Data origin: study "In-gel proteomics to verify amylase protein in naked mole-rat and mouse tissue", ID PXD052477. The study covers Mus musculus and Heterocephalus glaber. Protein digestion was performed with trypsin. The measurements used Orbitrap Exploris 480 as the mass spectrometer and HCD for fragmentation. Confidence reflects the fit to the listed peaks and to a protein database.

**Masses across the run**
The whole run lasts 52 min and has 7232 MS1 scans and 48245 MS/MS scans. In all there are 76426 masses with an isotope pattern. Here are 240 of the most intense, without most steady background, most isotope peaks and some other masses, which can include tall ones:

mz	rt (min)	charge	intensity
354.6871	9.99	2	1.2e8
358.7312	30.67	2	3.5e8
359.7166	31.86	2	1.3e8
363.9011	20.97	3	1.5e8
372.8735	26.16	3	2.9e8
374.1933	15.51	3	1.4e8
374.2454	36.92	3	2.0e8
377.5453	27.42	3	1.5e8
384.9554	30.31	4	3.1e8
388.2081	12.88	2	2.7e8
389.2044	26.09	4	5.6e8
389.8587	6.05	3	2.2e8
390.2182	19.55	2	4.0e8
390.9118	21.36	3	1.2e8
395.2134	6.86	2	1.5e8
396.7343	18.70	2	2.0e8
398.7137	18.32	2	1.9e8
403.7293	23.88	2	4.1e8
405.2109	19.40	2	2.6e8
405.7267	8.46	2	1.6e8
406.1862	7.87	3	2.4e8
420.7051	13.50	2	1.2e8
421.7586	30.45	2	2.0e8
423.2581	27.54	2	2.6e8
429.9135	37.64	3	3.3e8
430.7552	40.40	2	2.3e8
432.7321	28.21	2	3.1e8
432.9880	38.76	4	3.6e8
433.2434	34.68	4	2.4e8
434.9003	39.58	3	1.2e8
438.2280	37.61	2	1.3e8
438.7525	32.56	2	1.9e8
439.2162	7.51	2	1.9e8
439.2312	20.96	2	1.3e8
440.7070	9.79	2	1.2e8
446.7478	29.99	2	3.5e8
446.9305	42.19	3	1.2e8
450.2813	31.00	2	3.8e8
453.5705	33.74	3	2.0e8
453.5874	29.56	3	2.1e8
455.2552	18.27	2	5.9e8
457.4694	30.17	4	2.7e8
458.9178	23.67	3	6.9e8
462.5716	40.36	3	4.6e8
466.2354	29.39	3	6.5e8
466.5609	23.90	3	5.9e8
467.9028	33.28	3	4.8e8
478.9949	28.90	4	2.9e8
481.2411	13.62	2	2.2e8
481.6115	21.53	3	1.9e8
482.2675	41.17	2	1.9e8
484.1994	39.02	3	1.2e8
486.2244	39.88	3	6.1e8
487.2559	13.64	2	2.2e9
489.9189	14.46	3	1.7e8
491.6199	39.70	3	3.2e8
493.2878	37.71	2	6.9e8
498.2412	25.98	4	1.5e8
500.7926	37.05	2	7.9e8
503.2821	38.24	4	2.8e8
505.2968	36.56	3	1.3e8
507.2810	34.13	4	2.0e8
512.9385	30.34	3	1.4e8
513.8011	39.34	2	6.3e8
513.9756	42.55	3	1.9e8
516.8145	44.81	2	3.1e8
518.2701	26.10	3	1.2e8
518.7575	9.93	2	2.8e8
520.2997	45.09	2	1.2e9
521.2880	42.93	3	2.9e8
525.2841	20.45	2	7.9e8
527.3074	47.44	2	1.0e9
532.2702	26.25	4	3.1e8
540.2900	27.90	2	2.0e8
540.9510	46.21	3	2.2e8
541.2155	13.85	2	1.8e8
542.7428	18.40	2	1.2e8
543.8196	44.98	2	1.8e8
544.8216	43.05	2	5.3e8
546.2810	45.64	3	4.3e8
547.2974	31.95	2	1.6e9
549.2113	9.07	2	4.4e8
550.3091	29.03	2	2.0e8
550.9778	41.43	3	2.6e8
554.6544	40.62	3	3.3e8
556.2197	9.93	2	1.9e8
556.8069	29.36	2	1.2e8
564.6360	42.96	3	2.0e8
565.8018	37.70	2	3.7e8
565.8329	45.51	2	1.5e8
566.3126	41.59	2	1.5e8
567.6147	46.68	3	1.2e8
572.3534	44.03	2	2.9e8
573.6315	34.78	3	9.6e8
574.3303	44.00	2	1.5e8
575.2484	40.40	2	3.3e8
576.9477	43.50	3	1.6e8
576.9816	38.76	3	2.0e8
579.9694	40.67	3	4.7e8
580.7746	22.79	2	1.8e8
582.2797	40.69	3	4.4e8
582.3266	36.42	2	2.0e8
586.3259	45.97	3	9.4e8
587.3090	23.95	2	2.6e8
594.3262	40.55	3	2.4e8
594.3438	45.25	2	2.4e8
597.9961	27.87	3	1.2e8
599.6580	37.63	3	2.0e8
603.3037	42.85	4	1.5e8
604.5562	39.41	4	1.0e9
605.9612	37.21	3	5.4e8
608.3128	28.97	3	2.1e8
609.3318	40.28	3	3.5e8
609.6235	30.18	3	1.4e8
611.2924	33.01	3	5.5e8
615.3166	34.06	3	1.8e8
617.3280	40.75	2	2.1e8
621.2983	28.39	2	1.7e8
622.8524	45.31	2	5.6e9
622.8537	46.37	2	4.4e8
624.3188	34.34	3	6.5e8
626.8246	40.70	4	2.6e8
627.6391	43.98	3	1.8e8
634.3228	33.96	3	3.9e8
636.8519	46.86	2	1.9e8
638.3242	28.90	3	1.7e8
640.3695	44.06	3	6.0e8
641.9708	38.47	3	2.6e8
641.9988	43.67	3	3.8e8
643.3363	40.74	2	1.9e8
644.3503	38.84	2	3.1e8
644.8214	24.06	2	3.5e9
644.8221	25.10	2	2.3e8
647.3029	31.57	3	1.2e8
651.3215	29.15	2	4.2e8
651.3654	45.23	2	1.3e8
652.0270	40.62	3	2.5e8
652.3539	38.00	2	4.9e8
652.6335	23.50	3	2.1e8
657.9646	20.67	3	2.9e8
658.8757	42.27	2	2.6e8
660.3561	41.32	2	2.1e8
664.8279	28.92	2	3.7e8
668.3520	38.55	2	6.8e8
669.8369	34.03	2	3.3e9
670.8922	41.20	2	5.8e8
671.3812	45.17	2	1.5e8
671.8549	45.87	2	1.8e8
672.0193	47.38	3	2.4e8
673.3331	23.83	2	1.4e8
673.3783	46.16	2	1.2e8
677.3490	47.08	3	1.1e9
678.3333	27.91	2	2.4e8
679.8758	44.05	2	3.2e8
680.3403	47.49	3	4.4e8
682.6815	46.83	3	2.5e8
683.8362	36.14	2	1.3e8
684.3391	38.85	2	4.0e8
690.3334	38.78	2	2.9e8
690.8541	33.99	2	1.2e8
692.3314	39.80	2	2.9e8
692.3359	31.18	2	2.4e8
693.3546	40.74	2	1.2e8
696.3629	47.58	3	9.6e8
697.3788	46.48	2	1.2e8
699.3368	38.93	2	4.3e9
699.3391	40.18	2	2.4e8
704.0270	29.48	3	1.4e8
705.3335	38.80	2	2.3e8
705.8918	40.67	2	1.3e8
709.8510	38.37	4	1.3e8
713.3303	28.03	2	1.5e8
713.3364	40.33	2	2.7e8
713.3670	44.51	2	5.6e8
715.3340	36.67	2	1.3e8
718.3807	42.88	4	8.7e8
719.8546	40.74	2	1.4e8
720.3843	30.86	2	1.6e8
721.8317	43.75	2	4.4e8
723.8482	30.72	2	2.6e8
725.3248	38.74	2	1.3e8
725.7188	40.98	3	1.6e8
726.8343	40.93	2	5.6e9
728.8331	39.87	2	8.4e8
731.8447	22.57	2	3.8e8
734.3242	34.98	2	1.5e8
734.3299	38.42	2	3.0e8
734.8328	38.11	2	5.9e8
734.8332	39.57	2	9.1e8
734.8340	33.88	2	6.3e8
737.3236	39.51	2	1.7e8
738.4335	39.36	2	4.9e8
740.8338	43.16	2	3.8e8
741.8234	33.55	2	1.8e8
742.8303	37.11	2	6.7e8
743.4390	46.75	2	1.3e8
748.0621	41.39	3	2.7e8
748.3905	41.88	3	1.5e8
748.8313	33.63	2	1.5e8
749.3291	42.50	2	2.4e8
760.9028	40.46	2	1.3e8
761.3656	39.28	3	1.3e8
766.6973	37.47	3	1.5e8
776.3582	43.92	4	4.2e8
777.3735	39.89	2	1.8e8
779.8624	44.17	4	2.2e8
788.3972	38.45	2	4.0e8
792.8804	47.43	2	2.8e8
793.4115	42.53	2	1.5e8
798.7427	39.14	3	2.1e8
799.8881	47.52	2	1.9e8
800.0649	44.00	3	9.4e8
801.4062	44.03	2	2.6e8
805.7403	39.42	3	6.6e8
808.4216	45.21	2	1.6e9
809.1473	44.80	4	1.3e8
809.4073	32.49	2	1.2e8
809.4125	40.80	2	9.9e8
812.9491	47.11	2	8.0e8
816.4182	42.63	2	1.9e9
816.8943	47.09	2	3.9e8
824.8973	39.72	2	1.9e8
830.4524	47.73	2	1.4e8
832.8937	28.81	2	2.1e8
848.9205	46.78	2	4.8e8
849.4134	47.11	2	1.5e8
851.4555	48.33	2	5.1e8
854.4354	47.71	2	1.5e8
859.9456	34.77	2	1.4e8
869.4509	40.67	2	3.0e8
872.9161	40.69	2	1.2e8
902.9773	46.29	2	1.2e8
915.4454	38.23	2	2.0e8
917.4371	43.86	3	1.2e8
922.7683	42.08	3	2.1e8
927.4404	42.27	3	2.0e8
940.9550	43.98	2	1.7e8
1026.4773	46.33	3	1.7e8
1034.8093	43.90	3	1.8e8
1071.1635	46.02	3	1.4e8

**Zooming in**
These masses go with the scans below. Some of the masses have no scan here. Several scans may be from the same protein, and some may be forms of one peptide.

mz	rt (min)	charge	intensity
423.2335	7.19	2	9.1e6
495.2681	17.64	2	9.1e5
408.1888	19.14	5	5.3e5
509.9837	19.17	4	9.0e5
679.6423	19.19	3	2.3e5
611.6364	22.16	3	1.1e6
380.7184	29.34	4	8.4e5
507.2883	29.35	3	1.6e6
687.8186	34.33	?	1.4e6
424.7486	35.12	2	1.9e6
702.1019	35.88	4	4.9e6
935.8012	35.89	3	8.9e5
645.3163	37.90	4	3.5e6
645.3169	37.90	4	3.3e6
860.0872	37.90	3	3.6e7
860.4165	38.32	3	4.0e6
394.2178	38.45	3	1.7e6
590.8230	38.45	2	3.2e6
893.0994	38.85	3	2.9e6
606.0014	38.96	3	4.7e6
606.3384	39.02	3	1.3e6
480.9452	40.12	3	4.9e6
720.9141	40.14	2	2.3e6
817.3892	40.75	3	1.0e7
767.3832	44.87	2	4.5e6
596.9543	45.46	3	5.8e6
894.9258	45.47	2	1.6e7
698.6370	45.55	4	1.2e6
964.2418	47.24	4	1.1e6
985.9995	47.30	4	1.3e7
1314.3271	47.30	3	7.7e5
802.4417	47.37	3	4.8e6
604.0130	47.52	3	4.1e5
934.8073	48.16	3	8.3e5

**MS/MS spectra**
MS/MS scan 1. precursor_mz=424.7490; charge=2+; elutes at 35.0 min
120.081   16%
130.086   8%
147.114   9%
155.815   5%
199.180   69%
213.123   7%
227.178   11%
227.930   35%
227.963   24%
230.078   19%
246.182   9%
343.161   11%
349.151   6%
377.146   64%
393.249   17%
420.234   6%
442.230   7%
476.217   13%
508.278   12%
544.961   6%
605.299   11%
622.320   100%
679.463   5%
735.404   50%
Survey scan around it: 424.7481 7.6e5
Match: LINDFVK [0.99]
Peak labels: y5 at 622.320, a2 at 199.180, internal-NDF at 377.146, y6 at 735.404, internal-ND at 230.078, y3 at 393.249, immonium F at 120.081, internal-NDFV at 476.217, y4 at 508.278, internal-IND at 343.161, b2 at 227.178, y5-17 at 605.299, y2 at 246.182, y1 at 147.114, y1-17 at 130.086

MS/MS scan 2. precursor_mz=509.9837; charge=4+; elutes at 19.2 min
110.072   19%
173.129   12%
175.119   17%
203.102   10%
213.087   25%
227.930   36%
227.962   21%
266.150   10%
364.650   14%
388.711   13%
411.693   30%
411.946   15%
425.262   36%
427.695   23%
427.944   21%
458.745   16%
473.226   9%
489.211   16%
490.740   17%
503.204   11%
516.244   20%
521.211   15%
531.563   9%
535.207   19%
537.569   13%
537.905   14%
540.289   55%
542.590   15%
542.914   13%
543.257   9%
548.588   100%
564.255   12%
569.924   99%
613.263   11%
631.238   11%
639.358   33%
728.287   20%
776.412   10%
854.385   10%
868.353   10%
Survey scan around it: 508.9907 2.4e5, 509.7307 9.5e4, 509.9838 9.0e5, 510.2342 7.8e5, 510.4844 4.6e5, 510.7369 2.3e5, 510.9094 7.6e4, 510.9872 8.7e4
Match: ETVPEDRDN(deam)GM(ox)HVDHLR [0.90]
Peak labels: y14(3+) at 569.924, y4 at 540.289, y3 at 425.262, y5 at 639.358, b2-18 at 213.087, y14(4+) at 427.695, y14(4+) M+1 at 427.944, internal-PEDRDN(deam) at 728.287, immonium H at 110.072, y8(2+) at 490.740, y1 at 175.119, y8-64(2+) at 458.745, y13(3+) M+1 at 537.905, y13(3+) at 537.569, y6(2+) at 388.711, y14(2+) at 854.385, a2 at 203.102, y6 at 776.412

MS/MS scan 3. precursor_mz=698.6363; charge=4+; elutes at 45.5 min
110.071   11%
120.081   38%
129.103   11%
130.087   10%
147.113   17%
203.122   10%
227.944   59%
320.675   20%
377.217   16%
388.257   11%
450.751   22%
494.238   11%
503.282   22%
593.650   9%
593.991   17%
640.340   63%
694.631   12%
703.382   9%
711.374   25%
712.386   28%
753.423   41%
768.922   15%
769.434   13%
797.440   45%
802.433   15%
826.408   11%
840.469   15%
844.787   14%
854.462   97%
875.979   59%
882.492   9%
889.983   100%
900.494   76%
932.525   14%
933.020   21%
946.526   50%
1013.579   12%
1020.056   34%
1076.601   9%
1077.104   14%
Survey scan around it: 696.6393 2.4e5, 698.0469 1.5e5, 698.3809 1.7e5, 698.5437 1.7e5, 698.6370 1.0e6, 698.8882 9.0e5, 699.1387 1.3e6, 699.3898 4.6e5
Match: TLQRPDDRLQLSIGNALFIHDQLK [0.99]
Peak labels: b16(2+) at 889.983, b15(2+) at 854.462, y7 at 900.494, y5 at 640.340, b17(2+) at 946.526, b14(2+) at 797.440, y6 at 753.423, immonium F at 120.081, b18(2+) at 1020.056, b12(2+) at 712.386, b6 at 711.374, y4 at 503.282, y7(2+) at 450.751, y5(2+) at 320.675, y1 at 147.113, y6(2+) at 377.217, b13(2+) at 768.922, y15-17(2+) at 840.469, b22(3+) at 844.787, b19(2+) M+1 at 1077.104, y8 at 1013.579, immonium H at 110.071, b7 at 826.408, y3 at 388.257, internal-IHDQ at 494.238, y1-18 at 129.103, y1-17 at 130.087, b19(2+) at 1076.601, b12-18(2+) at 703.382, b16(3+) at 593.650

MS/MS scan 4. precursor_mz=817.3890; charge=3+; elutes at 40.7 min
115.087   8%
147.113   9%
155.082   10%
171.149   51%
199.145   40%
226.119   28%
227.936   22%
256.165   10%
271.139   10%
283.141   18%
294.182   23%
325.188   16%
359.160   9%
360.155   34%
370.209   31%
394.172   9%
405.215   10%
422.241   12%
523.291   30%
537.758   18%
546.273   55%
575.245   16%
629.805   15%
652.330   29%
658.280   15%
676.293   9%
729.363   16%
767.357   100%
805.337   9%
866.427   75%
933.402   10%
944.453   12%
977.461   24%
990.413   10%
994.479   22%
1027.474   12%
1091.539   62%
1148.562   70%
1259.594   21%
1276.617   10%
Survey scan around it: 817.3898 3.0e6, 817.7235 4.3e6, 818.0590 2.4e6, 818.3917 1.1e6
Match: VVGNPFDSQTEQGPQVDETQFK [0.99]
Peak labels: y6 at 767.357, y7 at 866.427, y10 at 1148.562, y9 at 1091.539, y9(2+) at 546.273, a2 at 171.149, b2 at 199.145, internal-PFD at 360.155, b4 at 370.209, y4 at 523.291, y5 at 652.330, internal-PQ at 226.119, y8-17 at 977.461, y2 at 294.182, y8 at 994.479, y11-17 at 1259.594, y9-17(2+) at 537.758, internal-QGP at 283.141, internal-PFDSQ at 575.245, b7 at 729.363, internal-PQV at 325.188, y11-18(2+) at 629.805, y3 at 422.241, b9 at 944.453, b3 at 256.165, internal-GP at 155.082, y11 at 1276.617, internal-VGN at 271.139, y3-17 at 405.215, y1 at 147.113, internal-QTE at 359.160, internal-PFDSQT at 676.293

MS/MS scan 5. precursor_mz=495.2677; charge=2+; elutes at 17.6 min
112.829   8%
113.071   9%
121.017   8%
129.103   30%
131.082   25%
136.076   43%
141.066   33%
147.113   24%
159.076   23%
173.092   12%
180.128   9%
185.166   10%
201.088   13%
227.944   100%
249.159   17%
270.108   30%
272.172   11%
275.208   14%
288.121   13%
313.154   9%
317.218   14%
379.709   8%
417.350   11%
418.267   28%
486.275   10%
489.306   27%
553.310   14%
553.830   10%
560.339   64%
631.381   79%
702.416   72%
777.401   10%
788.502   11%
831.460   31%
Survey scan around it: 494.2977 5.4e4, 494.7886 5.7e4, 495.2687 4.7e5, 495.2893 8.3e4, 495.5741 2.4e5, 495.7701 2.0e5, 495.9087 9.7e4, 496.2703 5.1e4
Match: GTEAAAATGIK [0.99]
Peak labels: y7 at 631.381, y8 at 702.416, y6 at 560.339, b2-18 at 141.066, y9 at 831.460, b3-18 at 270.108, y1-18 at 129.103, y4 at 418.267, y5 at 489.306, a2 at 131.082, y1 at 147.113, b2 at 159.076, y3 at 317.218, b3 at 288.121, internal-EA at 201.088, internal-AT at 173.092

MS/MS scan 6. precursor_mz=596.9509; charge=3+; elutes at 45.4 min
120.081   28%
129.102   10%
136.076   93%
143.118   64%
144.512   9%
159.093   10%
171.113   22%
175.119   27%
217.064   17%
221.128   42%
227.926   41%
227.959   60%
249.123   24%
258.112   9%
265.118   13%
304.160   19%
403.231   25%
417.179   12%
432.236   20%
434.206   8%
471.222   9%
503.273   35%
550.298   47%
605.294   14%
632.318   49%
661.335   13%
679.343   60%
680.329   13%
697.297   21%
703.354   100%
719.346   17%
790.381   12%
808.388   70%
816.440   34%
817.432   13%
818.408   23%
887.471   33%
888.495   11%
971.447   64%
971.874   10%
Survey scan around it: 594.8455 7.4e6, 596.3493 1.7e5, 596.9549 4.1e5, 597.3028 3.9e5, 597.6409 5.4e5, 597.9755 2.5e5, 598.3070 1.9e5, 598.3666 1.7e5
Match: TFVQENVYEEFVER [0.90]
Peak labels: immonium Y at 136.076, y6 at 808.388, y7 at 971.447, y5 at 679.343, y4 at 550.298, a2 at 221.128, immonium F at 120.081, y1 at 175.119, y3 at 403.231, b2 at 249.123, b7 at 818.408, y2 at 304.160, b6 at 719.346, b5 at 605.294, y5-18 at 661.335, y6-18 at 790.381, internal-VQEN at 471.222

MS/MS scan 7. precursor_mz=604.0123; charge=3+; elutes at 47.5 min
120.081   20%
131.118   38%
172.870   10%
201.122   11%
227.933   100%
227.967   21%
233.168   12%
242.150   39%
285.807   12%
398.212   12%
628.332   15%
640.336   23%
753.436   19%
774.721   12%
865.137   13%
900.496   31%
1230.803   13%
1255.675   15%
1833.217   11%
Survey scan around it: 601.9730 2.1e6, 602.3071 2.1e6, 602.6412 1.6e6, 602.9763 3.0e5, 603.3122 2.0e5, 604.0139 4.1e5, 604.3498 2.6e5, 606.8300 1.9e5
Compared with scan 3, this peptide measures about 981.50 Da lighter. The peaks in common include scan 3's y5, y6 and y7.
Match: LQLSIGNALFIHDQLK [0.90]
Peak labels: b2 at 242.150, y7 at 900.496, y5 at 640.336, immonium F at 120.081, y6 at 753.436, y11(2+) at 628.332, y11 at 1255.675

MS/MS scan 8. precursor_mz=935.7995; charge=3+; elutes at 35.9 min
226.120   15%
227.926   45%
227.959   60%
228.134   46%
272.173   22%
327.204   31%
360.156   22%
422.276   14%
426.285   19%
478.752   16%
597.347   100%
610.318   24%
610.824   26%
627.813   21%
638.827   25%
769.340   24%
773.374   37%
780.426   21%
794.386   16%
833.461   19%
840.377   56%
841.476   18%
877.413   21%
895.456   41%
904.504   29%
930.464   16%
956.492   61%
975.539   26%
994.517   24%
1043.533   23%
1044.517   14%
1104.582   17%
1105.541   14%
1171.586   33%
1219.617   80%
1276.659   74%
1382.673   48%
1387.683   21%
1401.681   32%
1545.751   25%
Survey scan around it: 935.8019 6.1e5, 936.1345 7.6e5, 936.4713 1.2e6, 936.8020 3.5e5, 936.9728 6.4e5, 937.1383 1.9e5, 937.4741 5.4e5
Match: ARVVGNPFDSQTEQGPQVDETQFKK [0.99]
Peak labels: b6 at 597.347, y10 at 1219.617, y11 at 1276.659, b9 at 956.492, internal-QV at 228.134, y7 at 895.456, b11 at 1171.586, b13 at 1401.681, y10(2+) M+1 at 610.824, y11(2+) at 638.827, y8 at 994.517, y10(2+) at 610.318, b10 at 1043.533, internal-PFD at 360.156, y12-17 at 1387.683, b12-18(2+) at 627.813, y6 at 780.426, b4 at 426.285, b8 at 841.476, y9-18 at 1104.582, b9(2+) at 478.752, internal-PQ at 226.120, y3 at 422.276, y9-17 at 1105.541

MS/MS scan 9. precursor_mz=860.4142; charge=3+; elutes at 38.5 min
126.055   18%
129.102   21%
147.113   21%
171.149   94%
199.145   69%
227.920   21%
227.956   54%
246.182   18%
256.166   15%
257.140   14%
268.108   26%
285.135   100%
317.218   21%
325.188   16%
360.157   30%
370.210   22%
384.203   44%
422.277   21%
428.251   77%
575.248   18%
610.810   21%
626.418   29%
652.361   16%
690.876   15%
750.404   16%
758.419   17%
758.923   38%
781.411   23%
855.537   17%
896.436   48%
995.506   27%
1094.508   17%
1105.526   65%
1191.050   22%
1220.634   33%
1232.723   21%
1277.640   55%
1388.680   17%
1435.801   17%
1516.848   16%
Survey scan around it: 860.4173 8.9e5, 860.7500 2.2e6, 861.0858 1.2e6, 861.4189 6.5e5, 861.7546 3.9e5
Against scan 4, the neutral mass is about 129.08 Da heavier. The peaks in common include that scan's b2, b3, b4 and y1. Shifted by that mass, divided by the ion's charge: scan 4's y4 to 652.361 (y5 here), y5 to 781.411 (y6 here), y6 to 896.436 (y7 here), y7 to 995.506 (y8 here), y9(2+) to 610.810 (y10(2+) here).
Match: VVGNPFDSQTEQGPQVDETQ(deam)FKK [0.98]
Peak labels: a2 at 171.149, b2 at 199.145, y19(2+) at 1105.526, y11 at 1277.640, y7 at 896.436, internal-PFD at 360.157, y8 at 995.506, y6 at 781.411, y21(2+) at 1191.050, b4 at 370.210, y1-18 at 129.102, y10(2+) at 610.810, y1 at 147.113, y3 at 422.277, internal-PFDSQ at 575.248, y12-17 at 1388.680, internal-PQV at 325.188, y5 at 652.361, b3 at 256.166

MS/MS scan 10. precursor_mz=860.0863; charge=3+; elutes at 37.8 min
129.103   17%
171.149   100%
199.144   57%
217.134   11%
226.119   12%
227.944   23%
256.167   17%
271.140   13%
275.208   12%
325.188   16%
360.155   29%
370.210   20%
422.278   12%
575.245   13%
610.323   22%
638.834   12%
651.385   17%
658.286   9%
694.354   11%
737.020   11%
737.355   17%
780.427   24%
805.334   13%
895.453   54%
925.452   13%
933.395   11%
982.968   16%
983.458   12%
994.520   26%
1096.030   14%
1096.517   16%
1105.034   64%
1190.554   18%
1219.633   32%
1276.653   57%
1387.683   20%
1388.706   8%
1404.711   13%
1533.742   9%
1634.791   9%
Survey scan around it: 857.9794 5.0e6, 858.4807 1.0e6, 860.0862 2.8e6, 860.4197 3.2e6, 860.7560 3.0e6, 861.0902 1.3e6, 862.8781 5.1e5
Compared with scan 9, this peptide measures about 0.98 Da lighter. The peaks in common include scan 9's b2, b3, b4 and y3. Shifted by that mass, divided by the ion's charge: scan 9's y5 to 651.385, y6 to 780.427, y7 to 895.453, y8 to 994.520, y10(2+) to 610.323.
Match: VVGNPFDSQTEQGPQVDETQFKK [0.99]
Peak labels: a2 at 171.149, y19(2+) at 1105.034, y11 at 1276.653, b2 at 199.144, y7 at 895.453, y10 at 1219.633, internal-PFD at 360.155, y8 at 994.520, y6 at 780.427, y10(2+) at 610.323, y12-17 at 1387.683, b4 at 370.210, y21(2+) at 1190.554, y5 at 651.385, b3 at 256.167, y1-18 at 129.103, y17(2+) at 982.968, y19-17(2+) at 1096.517, internal-PQV at 325.188, y19-18(2+) at 1096.030, y16(2+) at 925.452, internal-PFDSQ at 575.245, y12 at 1404.711, internal-VGN at 271.140, y3 at 422.278, internal-PQ at 226.119, y11(2+) at 638.834, y2 at 275.208, y12-17(2+) at 694.354, y14 at 1634.791, y13 at 1533.742

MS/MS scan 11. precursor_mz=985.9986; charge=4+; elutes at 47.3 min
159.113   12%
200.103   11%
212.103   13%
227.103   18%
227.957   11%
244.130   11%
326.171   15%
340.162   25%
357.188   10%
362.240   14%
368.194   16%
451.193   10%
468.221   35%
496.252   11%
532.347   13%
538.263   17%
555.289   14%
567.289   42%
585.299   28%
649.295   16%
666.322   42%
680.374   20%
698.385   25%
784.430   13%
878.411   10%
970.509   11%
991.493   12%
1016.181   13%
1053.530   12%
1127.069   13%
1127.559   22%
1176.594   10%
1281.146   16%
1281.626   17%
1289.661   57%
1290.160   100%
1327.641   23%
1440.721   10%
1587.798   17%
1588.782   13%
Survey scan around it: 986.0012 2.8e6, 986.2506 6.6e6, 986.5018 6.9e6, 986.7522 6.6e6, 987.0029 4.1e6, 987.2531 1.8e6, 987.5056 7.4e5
Match: SVGAAQAIPTPNQQPEVFYNQIFINNEWHDAVSKK [0.90]
Peak labels: internal-PTPNQQ at 666.322, b7-18 at 567.289, internal-PNQQ at 468.221, b7 at 585.299, b8 at 698.385, internal-PNQ at 340.162, y11 at 1327.641, b8-18 at 680.374, internal-PE at 227.103, internal-PTPNQ at 538.263, y13 at 1587.798, b5-18 at 368.194, internal-PEV at 326.171, y3 at 362.240, y18(2+) at 1127.069, y7 at 784.430, y5 at 532.347, internal-PN at 212.103, a2 at 159.113, y17(2+) at 1053.530, internal-AQ at 200.103, y8 at 970.509, b3 at 244.130, b6-18 at 496.252, y12 at 1440.721, y19(2+) at 1176.594

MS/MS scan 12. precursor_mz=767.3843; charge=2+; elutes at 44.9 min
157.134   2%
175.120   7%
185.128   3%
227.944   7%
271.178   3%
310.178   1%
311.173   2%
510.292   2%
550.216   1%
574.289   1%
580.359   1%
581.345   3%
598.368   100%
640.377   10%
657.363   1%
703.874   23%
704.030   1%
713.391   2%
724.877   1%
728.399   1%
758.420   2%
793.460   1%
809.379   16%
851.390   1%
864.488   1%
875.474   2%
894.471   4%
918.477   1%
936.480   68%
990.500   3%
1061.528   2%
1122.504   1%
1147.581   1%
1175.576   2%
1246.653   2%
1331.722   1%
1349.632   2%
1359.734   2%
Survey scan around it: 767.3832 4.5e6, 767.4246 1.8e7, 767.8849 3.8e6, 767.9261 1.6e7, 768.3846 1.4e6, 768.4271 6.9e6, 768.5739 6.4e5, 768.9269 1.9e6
Match: LASSNADFAFSLYK [0.90]
Peak labels: b2 at 185.128, y8 at 990.500, y7 at 875.474, y12 at 1349.632, y9 at 1061.528, a2 at 157.134, y10 at 1175.576, y4 at 510.292, y6 at 728.399, y2 at 310.178, y5 at 657.363

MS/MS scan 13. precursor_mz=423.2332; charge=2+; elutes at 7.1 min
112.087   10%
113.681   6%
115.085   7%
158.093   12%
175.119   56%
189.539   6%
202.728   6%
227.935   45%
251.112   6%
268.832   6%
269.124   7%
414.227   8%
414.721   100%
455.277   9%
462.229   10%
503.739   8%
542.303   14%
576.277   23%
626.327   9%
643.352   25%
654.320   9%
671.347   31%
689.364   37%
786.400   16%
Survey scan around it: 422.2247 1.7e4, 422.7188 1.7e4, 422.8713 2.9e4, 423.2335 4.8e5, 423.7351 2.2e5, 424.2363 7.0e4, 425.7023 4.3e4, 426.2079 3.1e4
Match: RINASER [0.98]
Peak labels: parent-17(2+) at 414.721, y1 at 175.119, y6 at 689.364, b6 at 671.347, a6 at 643.352, y5 at 576.277, b5 at 542.303, y1-17 at 158.093, y4 at 462.229, immonium R-17 at 112.087, b4 at 455.277, b6-17 at 654.320, parent-18(2+) at 414.227

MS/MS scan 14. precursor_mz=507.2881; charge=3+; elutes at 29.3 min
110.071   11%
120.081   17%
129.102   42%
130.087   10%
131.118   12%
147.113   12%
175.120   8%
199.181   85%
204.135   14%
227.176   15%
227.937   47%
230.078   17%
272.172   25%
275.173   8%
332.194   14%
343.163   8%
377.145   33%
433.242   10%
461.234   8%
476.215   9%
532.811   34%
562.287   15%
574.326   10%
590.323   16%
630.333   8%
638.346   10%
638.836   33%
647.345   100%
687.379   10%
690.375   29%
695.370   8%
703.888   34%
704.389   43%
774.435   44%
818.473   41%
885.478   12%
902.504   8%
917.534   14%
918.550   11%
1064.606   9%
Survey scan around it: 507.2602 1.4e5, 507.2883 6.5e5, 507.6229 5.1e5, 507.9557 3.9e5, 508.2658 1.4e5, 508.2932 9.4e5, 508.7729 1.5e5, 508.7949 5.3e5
Compared with scan 1, this peptide measures about 671.36 Da heavier. The peaks in common include scan 1's b2 and y1. Shifted by that mass: that scan's y2 to 917.534 (y8 here), y3 to 1064.606 (y9 here).
Match: LINDFVKKETQGK [0.99]
Peak labels: y11(2+) at 647.345, a2 at 199.181, y12(2+) M+1 at 704.389, y1-18 at 129.102, y7 at 818.473, y12(2+) at 703.888, y9(2+) at 532.811, y11-17(2+) at 638.836, internal-NDF at 377.145, y6 at 690.375, immonium F at 120.081, internal-ND at 230.078, y10(2+) at 590.323, y5 at 562.287, b2 at 227.176, y3 at 332.194, y8 at 917.534, y2 at 204.135, y1 at 147.113, b12(2+) at 687.379, y1-17 at 130.087, y4 at 433.242, y11-18(2+) at 638.346, internal-NDFV at 476.215, y9 at 1064.606, y12-17(2+) at 695.370, internal-IND at 343.163

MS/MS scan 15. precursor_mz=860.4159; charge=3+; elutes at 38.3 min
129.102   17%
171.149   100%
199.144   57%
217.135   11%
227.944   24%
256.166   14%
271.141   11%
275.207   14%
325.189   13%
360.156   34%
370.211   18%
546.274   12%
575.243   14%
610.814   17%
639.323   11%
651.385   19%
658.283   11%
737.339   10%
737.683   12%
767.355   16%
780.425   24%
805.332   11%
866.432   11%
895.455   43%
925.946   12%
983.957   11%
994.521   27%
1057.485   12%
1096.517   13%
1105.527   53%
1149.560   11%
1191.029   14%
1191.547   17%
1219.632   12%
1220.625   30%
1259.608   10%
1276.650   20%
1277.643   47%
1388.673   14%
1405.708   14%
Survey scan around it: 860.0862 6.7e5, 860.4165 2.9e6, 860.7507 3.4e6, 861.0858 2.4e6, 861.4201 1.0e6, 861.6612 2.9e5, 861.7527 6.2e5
Same precursor as scan 9 and at about the same time. A modification may sit on another residue here, which would move the fragments between the two sites. Shared peaks include scan 9's b2, b3, b4, y10(2+), y11 and y19(2+).
Match: VVGNPFDSQTEQGPQ(deam)VDETQFKK [0.95]
Peak labels: a2 at 171.149, b2 at 199.144, y19(2+) at 1105.527, y11 at 1277.643, y7 at 895.455, internal-PFD at 360.156, y10 at 1220.625, y8 at 994.521, y6 at 780.425, y5 at 651.385, b4 at 370.211, y1-18 at 129.102, y10(2+) at 610.814, y12-17 at 1388.673, b3 at 256.166, y2 at 275.207, y12 at 1405.708, y19-18(2+) at 1096.517, y16(2+) at 925.946, y11(2+) at 639.323, internal-VGN at 271.141

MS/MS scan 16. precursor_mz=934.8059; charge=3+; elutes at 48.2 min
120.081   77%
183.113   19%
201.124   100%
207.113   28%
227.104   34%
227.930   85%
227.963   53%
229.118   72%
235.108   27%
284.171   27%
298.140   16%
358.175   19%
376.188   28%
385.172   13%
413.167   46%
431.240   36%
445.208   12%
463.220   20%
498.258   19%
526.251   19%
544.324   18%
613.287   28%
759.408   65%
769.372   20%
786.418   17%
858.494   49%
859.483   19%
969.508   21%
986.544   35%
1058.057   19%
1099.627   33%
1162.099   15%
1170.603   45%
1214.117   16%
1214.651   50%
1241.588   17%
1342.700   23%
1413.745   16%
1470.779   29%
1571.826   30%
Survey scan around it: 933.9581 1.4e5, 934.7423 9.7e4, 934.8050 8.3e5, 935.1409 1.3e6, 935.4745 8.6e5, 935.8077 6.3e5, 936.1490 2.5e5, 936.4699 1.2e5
Match: EVFSPEADLSGVTGAQDLQVSQIFHK [0.99]
Peak labels: a2 at 201.124, immonium F at 120.081, b2 at 229.118, y6 at 759.408, y10 at 1214.651, y7 at 858.494, internal-PEAD at 413.167, y22(2+) at 1170.603, y3 at 431.240, y8 at 986.544, internal-PE at 227.104, y9 at 1099.627, y14 at 1571.826, y13 at 1470.779, b3 at 376.188, internal-PEADLS at 613.287, internal-FS-28 at 207.113, internal-FS at 235.108, y2 at 284.171, y11 at 1342.700, y8-17 at 969.508, b4 at 463.220, internal-PEADL at 526.251, b3-18 at 358.175, y4 at 544.324, y14(2+) at 786.418, y12 at 1413.745, internal-PEA at 298.140, y23(2+) at 1214.117, y22-17(2+) at 1162.099, internal-SPEA at 385.172, b4-18 at 445.208

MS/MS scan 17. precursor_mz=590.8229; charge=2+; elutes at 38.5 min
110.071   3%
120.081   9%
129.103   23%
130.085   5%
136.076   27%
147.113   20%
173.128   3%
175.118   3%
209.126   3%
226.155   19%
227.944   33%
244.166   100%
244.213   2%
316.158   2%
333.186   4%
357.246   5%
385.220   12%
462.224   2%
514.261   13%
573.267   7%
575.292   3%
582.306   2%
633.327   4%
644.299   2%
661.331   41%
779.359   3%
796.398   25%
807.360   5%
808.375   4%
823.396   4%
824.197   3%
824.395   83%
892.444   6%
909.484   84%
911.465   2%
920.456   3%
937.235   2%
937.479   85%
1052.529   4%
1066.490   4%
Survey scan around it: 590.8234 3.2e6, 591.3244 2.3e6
Match: RIDEFYLPK [0.99]
Peak labels: y2 at 244.166, b7 at 937.479, a7 at 909.484, b6 at 824.395, b5 at 661.331, immonium Y at 136.076, a6 at 796.398, y1-18 at 129.103, y1 at 147.113, y2-18 at 226.155, b4 at 514.261, b3 at 385.220, immonium F at 120.081, y3 at 357.246, y1-17 at 130.085, b6-17 at 807.360, b7-17 at 920.456, parent-17(2+) at 582.306, b5-17 at 644.299

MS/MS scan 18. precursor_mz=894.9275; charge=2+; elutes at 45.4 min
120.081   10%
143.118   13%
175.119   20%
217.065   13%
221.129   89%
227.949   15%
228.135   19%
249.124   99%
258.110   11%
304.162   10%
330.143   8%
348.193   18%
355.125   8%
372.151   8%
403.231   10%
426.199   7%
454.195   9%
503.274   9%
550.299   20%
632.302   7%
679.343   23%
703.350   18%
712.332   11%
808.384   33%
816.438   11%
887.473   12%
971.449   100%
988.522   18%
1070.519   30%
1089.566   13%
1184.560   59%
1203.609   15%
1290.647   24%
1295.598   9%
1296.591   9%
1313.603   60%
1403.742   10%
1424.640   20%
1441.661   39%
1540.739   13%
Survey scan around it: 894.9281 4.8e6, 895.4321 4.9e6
Same neutral mass as scan 6, in a different charge state and at about the same time. The peaks in common include that scan's b2, y1, y2, y3, y4, y5, y6 and y7.
Match: TFVQENVYEEFVER [0.99]
Peak labels: y7 at 971.449, b2 at 249.124, a2 at 221.129, y10 at 1313.603, y9 at 1184.560, y11 at 1441.661, y6 at 808.384, y8 at 1070.519, y5 at 679.343, y1 at 175.119, y4 at 550.299, y11-17 at 1424.640, internal-VQ at 228.135, b3 at 348.193, y12 at 1540.739, y11-18(2+) at 712.332, internal-QE at 258.110, y3 at 403.231, immonium F at 120.081, y2 at 304.162, y10-18 M+1 at 1296.591, y10-18 at 1295.598, internal-QEN at 372.151

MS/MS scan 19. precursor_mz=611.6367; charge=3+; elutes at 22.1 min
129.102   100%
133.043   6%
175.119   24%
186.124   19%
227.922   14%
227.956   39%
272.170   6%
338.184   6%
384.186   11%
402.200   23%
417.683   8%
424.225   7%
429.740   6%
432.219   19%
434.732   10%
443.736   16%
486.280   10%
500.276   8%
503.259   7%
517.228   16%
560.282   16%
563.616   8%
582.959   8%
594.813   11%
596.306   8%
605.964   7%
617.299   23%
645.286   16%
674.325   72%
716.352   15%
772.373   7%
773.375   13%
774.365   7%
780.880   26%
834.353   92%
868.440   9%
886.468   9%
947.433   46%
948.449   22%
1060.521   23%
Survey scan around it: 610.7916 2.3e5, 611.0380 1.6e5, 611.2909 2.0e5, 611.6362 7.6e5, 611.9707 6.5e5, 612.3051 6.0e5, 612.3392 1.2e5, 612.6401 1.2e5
Match: SGKEDGAKLLC(cam)GGGAAADR [0.99]
Peak labels: y9 at 834.353, y8 at 674.325, y10 at 947.433, y16(2+) at 780.880, y1 at 175.119, y7 at 617.299, b4 at 402.200, y11 at 1060.521, y4 at 432.219, internal-GK at 186.124, b5 at 517.228, b7 at 645.286, b9(2+) at 443.736, y6 at 560.282, y15(2+) at 716.352, b8 at 773.375, b4-18 at 384.186, y12(2+) at 594.813, b9-18(2+) at 434.732, b9 at 886.468, b9-18 at 868.440, b10(2+) at 500.276, y17(3+) at 563.616, y9(2+) at 417.683, parent-17(3+) at 605.964, b17(2+) at 772.373, y5 at 503.259, immonium C(cam) at 133.043

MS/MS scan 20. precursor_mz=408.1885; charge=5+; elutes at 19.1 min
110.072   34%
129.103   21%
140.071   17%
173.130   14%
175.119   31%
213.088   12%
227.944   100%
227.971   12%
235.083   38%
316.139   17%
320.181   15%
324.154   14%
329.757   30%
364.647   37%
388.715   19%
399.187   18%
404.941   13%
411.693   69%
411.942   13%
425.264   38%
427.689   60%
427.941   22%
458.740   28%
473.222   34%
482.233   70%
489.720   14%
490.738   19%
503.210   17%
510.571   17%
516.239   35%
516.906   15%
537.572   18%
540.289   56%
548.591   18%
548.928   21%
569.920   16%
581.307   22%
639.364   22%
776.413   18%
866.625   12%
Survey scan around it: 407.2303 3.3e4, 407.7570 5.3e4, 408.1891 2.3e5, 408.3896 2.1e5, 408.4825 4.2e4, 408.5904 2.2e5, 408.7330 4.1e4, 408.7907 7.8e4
Same neutral mass as scan 2, at another charge and at about the same time. The peaks in common include that scan's y3, y4, y5, y6, y6(2+), y8(2+), y13(3+) and y14(3+).
Match: ETVPEDRDN(deam)GM(ox)HVDHLR [0.80]
Peak labels: y8-17(2+) at 482.233, y4 at 540.289, y3 at 425.264, immonium H at 110.072, y1 at 175.119, y8-64(2+) at 458.740, y5 at 639.364, y8(2+) at 490.738, y6(2+) at 388.715, y13(3+) at 537.572, y6 at 776.413, y14(3+) at 569.920, y5(2+) at 320.181, b2-18 at 213.088

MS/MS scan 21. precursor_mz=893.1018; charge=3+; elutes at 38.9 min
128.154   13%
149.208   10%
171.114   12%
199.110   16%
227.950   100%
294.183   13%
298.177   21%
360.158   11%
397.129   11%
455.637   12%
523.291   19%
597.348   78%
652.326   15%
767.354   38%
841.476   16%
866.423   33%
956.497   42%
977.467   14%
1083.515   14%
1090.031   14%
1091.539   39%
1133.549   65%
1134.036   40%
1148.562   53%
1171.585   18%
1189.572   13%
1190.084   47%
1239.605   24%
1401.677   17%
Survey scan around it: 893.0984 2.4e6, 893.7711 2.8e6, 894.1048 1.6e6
Against scan 8, the neutral mass is about 128.09 Da lighter. Recurring here: scan 8's b6, b8, b9, b11 and b13. Shifted by that mass: scan 8's y3 to 294.183 (y2 here), y6 to 652.326 (y5 here), y7 to 767.354 (y6 here), y8 to 866.423 (y7 here), y10 to 1091.539 (y9 here).
Match: ARVVGNPFDSQTEQGPQVDETQFK [0.99]
Peak labels: b6 at 597.348, y10 at 1148.562, b9 at 956.497, y9 at 1091.539, y6 at 767.354, y7 at 866.423, y4 at 523.291, b11 at 1171.585, b13 at 1401.677, b8 at 841.476, y5 at 652.326, y8-17 at 977.467, y2 at 294.183, internal-PFD at 360.158

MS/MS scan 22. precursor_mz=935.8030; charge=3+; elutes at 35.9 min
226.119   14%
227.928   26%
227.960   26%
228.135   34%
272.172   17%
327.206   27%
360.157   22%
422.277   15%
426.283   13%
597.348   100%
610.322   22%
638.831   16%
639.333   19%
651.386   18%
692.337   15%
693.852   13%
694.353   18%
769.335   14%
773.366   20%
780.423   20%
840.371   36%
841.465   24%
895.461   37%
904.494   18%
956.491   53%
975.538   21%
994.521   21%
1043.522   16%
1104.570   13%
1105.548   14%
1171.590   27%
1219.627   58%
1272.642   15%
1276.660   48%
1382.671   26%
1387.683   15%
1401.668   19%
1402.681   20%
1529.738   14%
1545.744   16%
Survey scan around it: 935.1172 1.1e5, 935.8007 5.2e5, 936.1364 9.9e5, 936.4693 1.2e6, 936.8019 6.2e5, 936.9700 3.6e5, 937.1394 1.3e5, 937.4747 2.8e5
Same precursor as scan 8 and at about the same time. Shared peaks include scan 8's y3, y6, y7, y8, y10, y10(2+), y11 and y11(2+).
Match: ARVVGNPFDSQTEQGPQVDETQFKK [0.99]
Peak labels: b6 at 597.348, y10 at 1219.627, b9 at 956.491, y11 at 1276.660, y7 at 895.461, internal-QV at 228.135, b11 at 1171.590, b8 at 841.465, internal-PFD at 360.157, y10(2+) at 610.322, y8 at 994.521, b13 M+1 at 1402.681, y6 at 780.423, y11(2+) M+1 at 639.333, b13 at 1401.668, y12-17(2+) at 694.353, y5 at 651.386, b10 at 1043.522, y11(2+) at 638.831, b12 at 1272.642, b13-18(2+) at 692.337, y3 at 422.277, y12-17 at 1387.683, b14 at 1529.738, internal-PQ at 226.119, y9-17 at 1105.548, y9-18 at 1104.570, y12-18(2+) at 693.852, b4 at 426.283

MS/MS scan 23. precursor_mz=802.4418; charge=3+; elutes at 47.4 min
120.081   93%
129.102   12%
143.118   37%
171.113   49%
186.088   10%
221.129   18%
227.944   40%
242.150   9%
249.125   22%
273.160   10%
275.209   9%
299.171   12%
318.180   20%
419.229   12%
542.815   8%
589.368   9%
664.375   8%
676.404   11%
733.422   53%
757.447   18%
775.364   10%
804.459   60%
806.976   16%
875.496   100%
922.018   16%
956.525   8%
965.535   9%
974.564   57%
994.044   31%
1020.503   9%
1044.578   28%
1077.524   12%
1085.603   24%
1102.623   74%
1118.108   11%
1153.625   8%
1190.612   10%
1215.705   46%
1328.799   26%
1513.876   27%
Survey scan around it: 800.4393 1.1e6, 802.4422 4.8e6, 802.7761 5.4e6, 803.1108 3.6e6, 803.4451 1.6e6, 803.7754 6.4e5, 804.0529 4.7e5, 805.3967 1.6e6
Match: VAFTGSTEVGQLIQVAAGSSNLKK [0.99]
Peak labels: y9 at 875.496, immonium F at 120.081, y11 at 1102.623, y8 at 804.459, y10 at 974.564, y7 at 733.422, b2 at 171.113, y12 at 1215.705, a2 at 143.118, y20(2+) at 994.044, y21(2+) at 1044.578, y15 at 1513.876, y13 at 1328.799, y11-17 at 1085.603, internal-FT at 249.125, b3 at 318.180, y15(2+) at 757.447, internal-FT-28 at 221.129, y18(2+) at 922.018, y16(2+) at 806.976, b11 at 1077.524, b4 at 419.229, internal-GQL at 299.171, y1-18 at 129.102, y22(2+) at 1118.108, y6 at 676.404, b12 at 1190.612, internal-GQ at 186.088, b8-18 at 775.364, y2 at 275.209, y19(2+) at 965.535, internal-QL at 242.150, y5 at 589.368, y23(2+) at 1153.625, y11-18(2+) at 542.815, y19-18(2+) at 956.525

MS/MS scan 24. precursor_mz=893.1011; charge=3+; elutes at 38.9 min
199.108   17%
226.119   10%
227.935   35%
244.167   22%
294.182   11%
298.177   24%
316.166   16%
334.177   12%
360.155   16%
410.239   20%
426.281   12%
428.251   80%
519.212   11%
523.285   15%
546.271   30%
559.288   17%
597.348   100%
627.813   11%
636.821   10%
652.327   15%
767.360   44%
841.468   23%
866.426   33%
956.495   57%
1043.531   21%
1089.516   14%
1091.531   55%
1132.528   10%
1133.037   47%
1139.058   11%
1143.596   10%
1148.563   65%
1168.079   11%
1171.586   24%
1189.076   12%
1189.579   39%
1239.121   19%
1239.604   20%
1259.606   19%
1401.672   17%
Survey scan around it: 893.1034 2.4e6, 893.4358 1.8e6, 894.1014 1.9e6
Same precursor as scan 21 and at about the same time. Shared peaks include that scan's b13, y2, y4, y5, y6, y7, y9 and y10.
Match: ARVVGNPFDSQTEQGPQVDETQFK [0.99]
Peak labels: b6 at 597.348, y10 at 1148.563, b9 at 956.495, y9 at 1091.531, y6 at 767.360, y7 at 866.426, y9(2+) at 546.271, b11 at 1171.586, b8 at 841.468, b10 at 1043.531, y11-17 at 1259.606, b13 at 1401.672, internal-PFD at 360.155, y4 at 523.285, y5 at 652.327, b4 at 426.281, y2 at 294.182, b12-18(2+) at 627.813, b12(2+) at 636.821, internal-PQ at 226.119, a11 at 1143.596

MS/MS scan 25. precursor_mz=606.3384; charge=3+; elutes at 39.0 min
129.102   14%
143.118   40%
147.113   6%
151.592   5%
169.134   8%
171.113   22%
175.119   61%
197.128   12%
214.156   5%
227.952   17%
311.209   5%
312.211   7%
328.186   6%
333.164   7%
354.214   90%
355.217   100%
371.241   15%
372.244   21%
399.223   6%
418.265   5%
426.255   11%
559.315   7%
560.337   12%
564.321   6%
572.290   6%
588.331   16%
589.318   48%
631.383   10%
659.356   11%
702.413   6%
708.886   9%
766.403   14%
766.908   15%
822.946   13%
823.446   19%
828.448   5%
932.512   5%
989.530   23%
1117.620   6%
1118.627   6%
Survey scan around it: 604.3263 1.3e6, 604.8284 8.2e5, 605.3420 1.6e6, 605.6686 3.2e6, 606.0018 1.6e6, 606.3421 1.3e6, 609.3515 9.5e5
Match: AVLDVAEKGTEAAAATGIK picked at isotope +2 [0.99]
Peak labels: a2 at 143.118, y11 at 989.530, b2 at 171.113, y17(2+) M+1 at 823.446, y16(2+) M+1 at 766.908, y1-18 at 129.102, y16(2+) at 766.403, y17(2+) at 822.946, y6 at 560.337, y14(2+) at 659.356, y7 at 631.383, y15(2+) at 708.886, y12(2+) at 559.315, y8 at 702.413, y1 at 147.113, b4 at 399.223, y12 M+1 at 1118.627, internal-VLD at 328.186, y12 at 1117.620, y10 at 932.512, y4 at 418.265

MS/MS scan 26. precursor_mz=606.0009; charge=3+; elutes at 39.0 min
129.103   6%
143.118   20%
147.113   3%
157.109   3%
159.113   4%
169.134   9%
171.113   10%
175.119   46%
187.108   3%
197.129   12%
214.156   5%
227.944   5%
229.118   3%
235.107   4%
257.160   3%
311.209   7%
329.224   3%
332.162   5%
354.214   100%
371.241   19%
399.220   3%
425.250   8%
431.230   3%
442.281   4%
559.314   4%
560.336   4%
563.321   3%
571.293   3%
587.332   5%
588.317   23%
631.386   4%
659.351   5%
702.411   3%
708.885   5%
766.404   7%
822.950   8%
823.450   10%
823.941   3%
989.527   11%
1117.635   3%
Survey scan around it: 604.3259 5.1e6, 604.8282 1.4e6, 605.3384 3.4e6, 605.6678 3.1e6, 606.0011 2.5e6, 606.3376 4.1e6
Match: AVLDVAEKGTEAAAATGIK picked at isotope +1 [0.99]
Peak labels: a2 at 143.118, y11 at 989.527, y17(2+) M+1 at 823.450, b2 at 171.113, y17(2+) at 822.950, y16(2+) at 766.404, y1-18 at 129.103, y14(2+) at 659.351, y15(2+) at 708.885, y12(2+) at 559.314, y3(2+) at 159.113, y6 at 560.336, y7 at 631.386, y12 at 1117.635, b4 at 399.220, y1 at 147.113, y8 at 702.411

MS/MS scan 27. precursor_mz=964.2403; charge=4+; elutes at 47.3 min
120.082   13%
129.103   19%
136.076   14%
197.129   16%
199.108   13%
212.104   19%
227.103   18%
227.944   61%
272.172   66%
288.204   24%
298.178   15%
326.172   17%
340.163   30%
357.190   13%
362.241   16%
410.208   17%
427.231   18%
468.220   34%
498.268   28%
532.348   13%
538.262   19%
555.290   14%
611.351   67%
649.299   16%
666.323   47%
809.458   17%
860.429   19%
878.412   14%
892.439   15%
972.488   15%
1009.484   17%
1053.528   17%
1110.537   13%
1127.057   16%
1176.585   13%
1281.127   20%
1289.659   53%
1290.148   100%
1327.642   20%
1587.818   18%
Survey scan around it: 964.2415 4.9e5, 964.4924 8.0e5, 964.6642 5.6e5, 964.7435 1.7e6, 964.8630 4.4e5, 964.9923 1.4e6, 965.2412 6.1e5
Relative to scan 11, the neutral mass is about 87.03 Da lighter. Recurring here: that scan's y3, y5, y11, y13, y17(2+), y18(2+) and y19(2+). Moved by the same mass: that scan's b7 to 498.268 (b6 here), b8 to 611.351 (b7 here).
Match: VGAAQAIPTPNQQPEVFYNQIFINNEWHDAVSKK [0.90]
Peak labels: b7 at 611.351, y21(2+) at 1289.659, internal-PTPNQQ at 666.323, internal-PNQQ at 468.220, internal-PNQ at 340.163, b6 at 498.268, y21-17(2+) at 1281.127, y11 at 1327.642, a2 at 129.103, internal-PTPNQ at 538.262, b5 at 427.231, y13 at 1587.818, b9 at 809.458, y17(2+) at 1053.528, b5-17 at 410.208, internal-PEV at 326.172, y18(2+) at 1127.057, y3 at 362.241, immonium Y at 136.076, y5 at 532.348, immonium F at 120.082, y19(2+) at 1176.585

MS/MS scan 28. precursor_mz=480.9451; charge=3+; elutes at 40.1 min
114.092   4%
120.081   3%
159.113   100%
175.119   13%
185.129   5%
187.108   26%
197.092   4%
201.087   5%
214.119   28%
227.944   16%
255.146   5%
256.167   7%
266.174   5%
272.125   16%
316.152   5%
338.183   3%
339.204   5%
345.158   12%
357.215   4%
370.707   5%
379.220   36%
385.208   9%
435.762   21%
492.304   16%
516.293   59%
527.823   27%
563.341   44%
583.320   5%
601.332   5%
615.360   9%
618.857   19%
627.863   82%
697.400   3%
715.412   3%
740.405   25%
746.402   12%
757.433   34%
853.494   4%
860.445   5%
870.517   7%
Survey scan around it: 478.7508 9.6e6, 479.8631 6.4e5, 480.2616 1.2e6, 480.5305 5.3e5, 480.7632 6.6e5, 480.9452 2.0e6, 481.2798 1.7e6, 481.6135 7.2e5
Match: SVEAALLPESLRR [0.99]
Peak labels: a2 at 159.113, y11(2+) at 627.863, y10(2+) at 563.341, y6(2+) at 379.220, y6 at 757.433, y9(2+) at 527.823, b2 at 187.108, y6-17 at 740.405, y7(2+) at 435.762, y11-18(2+) at 618.857, internal-EAA at 272.125, y8(2+) at 492.304, y1 at 175.119, internal-EAAL at 385.208, internal-AAL at 256.167, y7 at 870.517, b3 at 316.152, internal-PESLR at 583.320, y4(2+) at 266.174, y6-17(2+) at 370.707, internal-EA at 201.087, internal-AL at 185.129, y7-17 at 853.494

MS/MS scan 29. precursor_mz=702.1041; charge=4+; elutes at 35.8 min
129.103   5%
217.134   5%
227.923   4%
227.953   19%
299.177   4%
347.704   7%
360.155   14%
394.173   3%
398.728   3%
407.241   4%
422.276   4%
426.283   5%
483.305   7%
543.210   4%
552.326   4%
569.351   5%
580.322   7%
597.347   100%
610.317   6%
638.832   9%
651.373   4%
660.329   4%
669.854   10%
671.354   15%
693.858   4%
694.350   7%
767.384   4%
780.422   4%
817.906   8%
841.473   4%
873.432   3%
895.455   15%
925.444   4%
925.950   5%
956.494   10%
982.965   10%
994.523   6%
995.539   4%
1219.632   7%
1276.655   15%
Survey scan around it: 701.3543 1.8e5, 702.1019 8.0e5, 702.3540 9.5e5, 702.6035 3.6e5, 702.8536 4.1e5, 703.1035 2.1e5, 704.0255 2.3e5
Same neutral mass as scan 22, at another charge and at about the same time. Shared peaks include that scan's y3, y6, y7, y8, y10, y10(2+), y11 and y11(2+).
Match: ARVVGNPFDSQTEQGPQVDETQFKK [0.99]
Peak labels: b6 at 597.347, y7 at 895.455, y11 at 1276.655, internal-PFD at 360.155, b9 at 956.494, y17(2+) at 982.965, y11(2+) at 638.832, y14(2+) at 817.906, y10 at 1219.632, b7(2+) at 347.704, b6-17 at 580.322, y12-17(2+) at 694.350, b5 at 483.305, y8 at 994.523, y10(2+) at 610.317, a6 at 569.351, y16(2+) M+1 at 925.950, b4 at 426.283, y1-18 at 129.103, b8 at 841.473, y12-18(2+) at 693.858, y6 at 780.422, y16(2+) at 925.444, y13(2+) at 767.384, y3 at 422.276, b6(2+) at 299.177

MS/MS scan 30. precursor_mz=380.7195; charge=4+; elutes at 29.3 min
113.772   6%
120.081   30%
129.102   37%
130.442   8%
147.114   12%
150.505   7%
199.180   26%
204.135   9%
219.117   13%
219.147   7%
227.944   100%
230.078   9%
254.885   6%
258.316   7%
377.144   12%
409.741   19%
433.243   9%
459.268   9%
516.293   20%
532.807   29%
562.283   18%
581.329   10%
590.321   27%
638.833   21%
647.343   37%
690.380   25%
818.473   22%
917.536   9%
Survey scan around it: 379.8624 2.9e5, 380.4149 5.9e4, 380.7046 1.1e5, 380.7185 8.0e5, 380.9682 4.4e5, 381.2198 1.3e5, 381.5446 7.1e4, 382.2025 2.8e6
Same neutral mass as scan 14, at another charge and at about the same time. Shared peaks include scan 14's y4, y5, y6, y7, y8, y9(2+), y10(2+) and y11(2+).
Match: LINDFVKKETQGK [0.99]
Peak labels: y11(2+) at 647.343, y1-18 at 129.102, immonium F at 120.081, y9(2+) at 532.807, y10(2+) at 590.321, a2 at 199.180, y6 at 690.380, y7 at 818.473, y11-17(2+) at 638.833, y7(2+) at 409.741, y5 at 562.283, internal-NDF at 377.144, y1 at 147.114, y8(2+) at 459.268, y8 at 917.536, y4 at 433.243, y2 at 204.135, internal-ND at 230.078

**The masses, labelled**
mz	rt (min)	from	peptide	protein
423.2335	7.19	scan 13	RINASER	Aldh2
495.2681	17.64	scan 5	GTEAAAATGIK	Serpina3
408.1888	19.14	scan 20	ETVPEDRDN(deam)GM(ox)HVDHLR (uncertain)	Serpina3, if the peptide is right
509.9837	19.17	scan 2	ETVPEDRDN(deam)GM(ox)HVDHLR	Serpina3
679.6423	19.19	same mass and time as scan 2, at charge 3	ETVPEDRDN(deam)GM(ox)HVDHLR	Serpina3
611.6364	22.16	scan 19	SGKEDGAKLLC(cam)GGGAAADR	Aldh2
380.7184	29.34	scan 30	LINDFVKKETQGK	Serpina3
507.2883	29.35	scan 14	LINDFVKKETQGK	Serpina3
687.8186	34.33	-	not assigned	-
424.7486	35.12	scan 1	LINDFVK	Serpina3
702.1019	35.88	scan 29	ARVVGNPFDSQTEQGPQVDETQFKK	Aldh2
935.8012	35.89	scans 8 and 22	ARVVGNPFDSQTEQGPQVDETQFKK	Aldh2
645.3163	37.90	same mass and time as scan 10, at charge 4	VVGNPFDSQTEQGPQVDETQFKK	Aldh2
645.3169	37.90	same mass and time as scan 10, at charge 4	VVGNPFDSQTEQGPQVDETQFKK	Aldh2
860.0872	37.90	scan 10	VVGNPFDSQTEQGPQVDETQFKK	Aldh2
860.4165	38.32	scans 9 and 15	VVGNPFDSQTEQGPQVDETQ(deam)FKK	Aldh2
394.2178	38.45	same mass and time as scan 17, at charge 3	RIDEFYLPK	Serpina3
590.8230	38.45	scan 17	RIDEFYLPK	Serpina3
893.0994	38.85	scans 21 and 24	ARVVGNPFDSQTEQGPQVDETQFK	Aldh2
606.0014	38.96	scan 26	AVLDVAEKGTEAAAATGIK picked at isotope +1	Serpina3
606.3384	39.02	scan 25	AVLDVAEKGTEAAAATGIK picked at isotope +2	Serpina3
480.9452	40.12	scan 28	SVEAALLPESLRR	Serpina3
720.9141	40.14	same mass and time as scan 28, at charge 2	SVEAALLPESLRR	Serpina3
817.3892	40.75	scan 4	VVGNPFDSQTEQGPQVDETQFK	Aldh2
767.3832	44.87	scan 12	LASSNADFAFSLYK	Serpina3
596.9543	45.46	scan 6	TFVQENVYEEFVER	Aldh2
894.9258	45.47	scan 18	TFVQENVYEEFVER	Aldh2
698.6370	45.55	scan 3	TLQRPDDRLQLSIGNALFIHDQLK	Serpina3
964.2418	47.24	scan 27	VGAAQAIPTPNQQPEVFYNQIFINNEWHDAVSKK	Aldh2
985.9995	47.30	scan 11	SVGAAQAIPTPNQQPEVFYNQIFINNEWHDAVSKK	Aldh2
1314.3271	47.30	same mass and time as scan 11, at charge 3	SVGAAQAIPTPNQQPEVFYNQIFINNEWHDAVSKK	Aldh2
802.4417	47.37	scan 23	VAFTGSTEVGQLIQVAAGSSNLKK	Aldh2
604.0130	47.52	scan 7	LQLSIGNALFIHDQLK	Serpina3
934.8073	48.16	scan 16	EVFSPEADLSGVTGAQDLQVSQIFHK	Serpina3

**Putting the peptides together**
- Scans 1, 2, 3, 5, 7, 12, 14, 16, 17, 25, 26, 28 and 30: 11 peptides of Alpha-1-antichymotrypsin (Serpina3, A0AAX6NUB9, Heterocephalus glaber). These scans cover residues 40-70, 133-156, 187-199, 294-306, 315-323 and 343-387 of its 430 residues. Scan 20 may belong here too.
- Scans 4, 6, 8, 9, 10, 11, 13, 15, 18, 19, 21, 22, 23, 24, 27 and 29: 10 peptides of aldehyde dehydrogenase (NAD(+)) (Aldh2, G5AKU7, Heterocephalus glaber). These scans cover residues 22-56, 99-105, 262-285, 329-342, 349-373 and 380-398 of its 521 residues.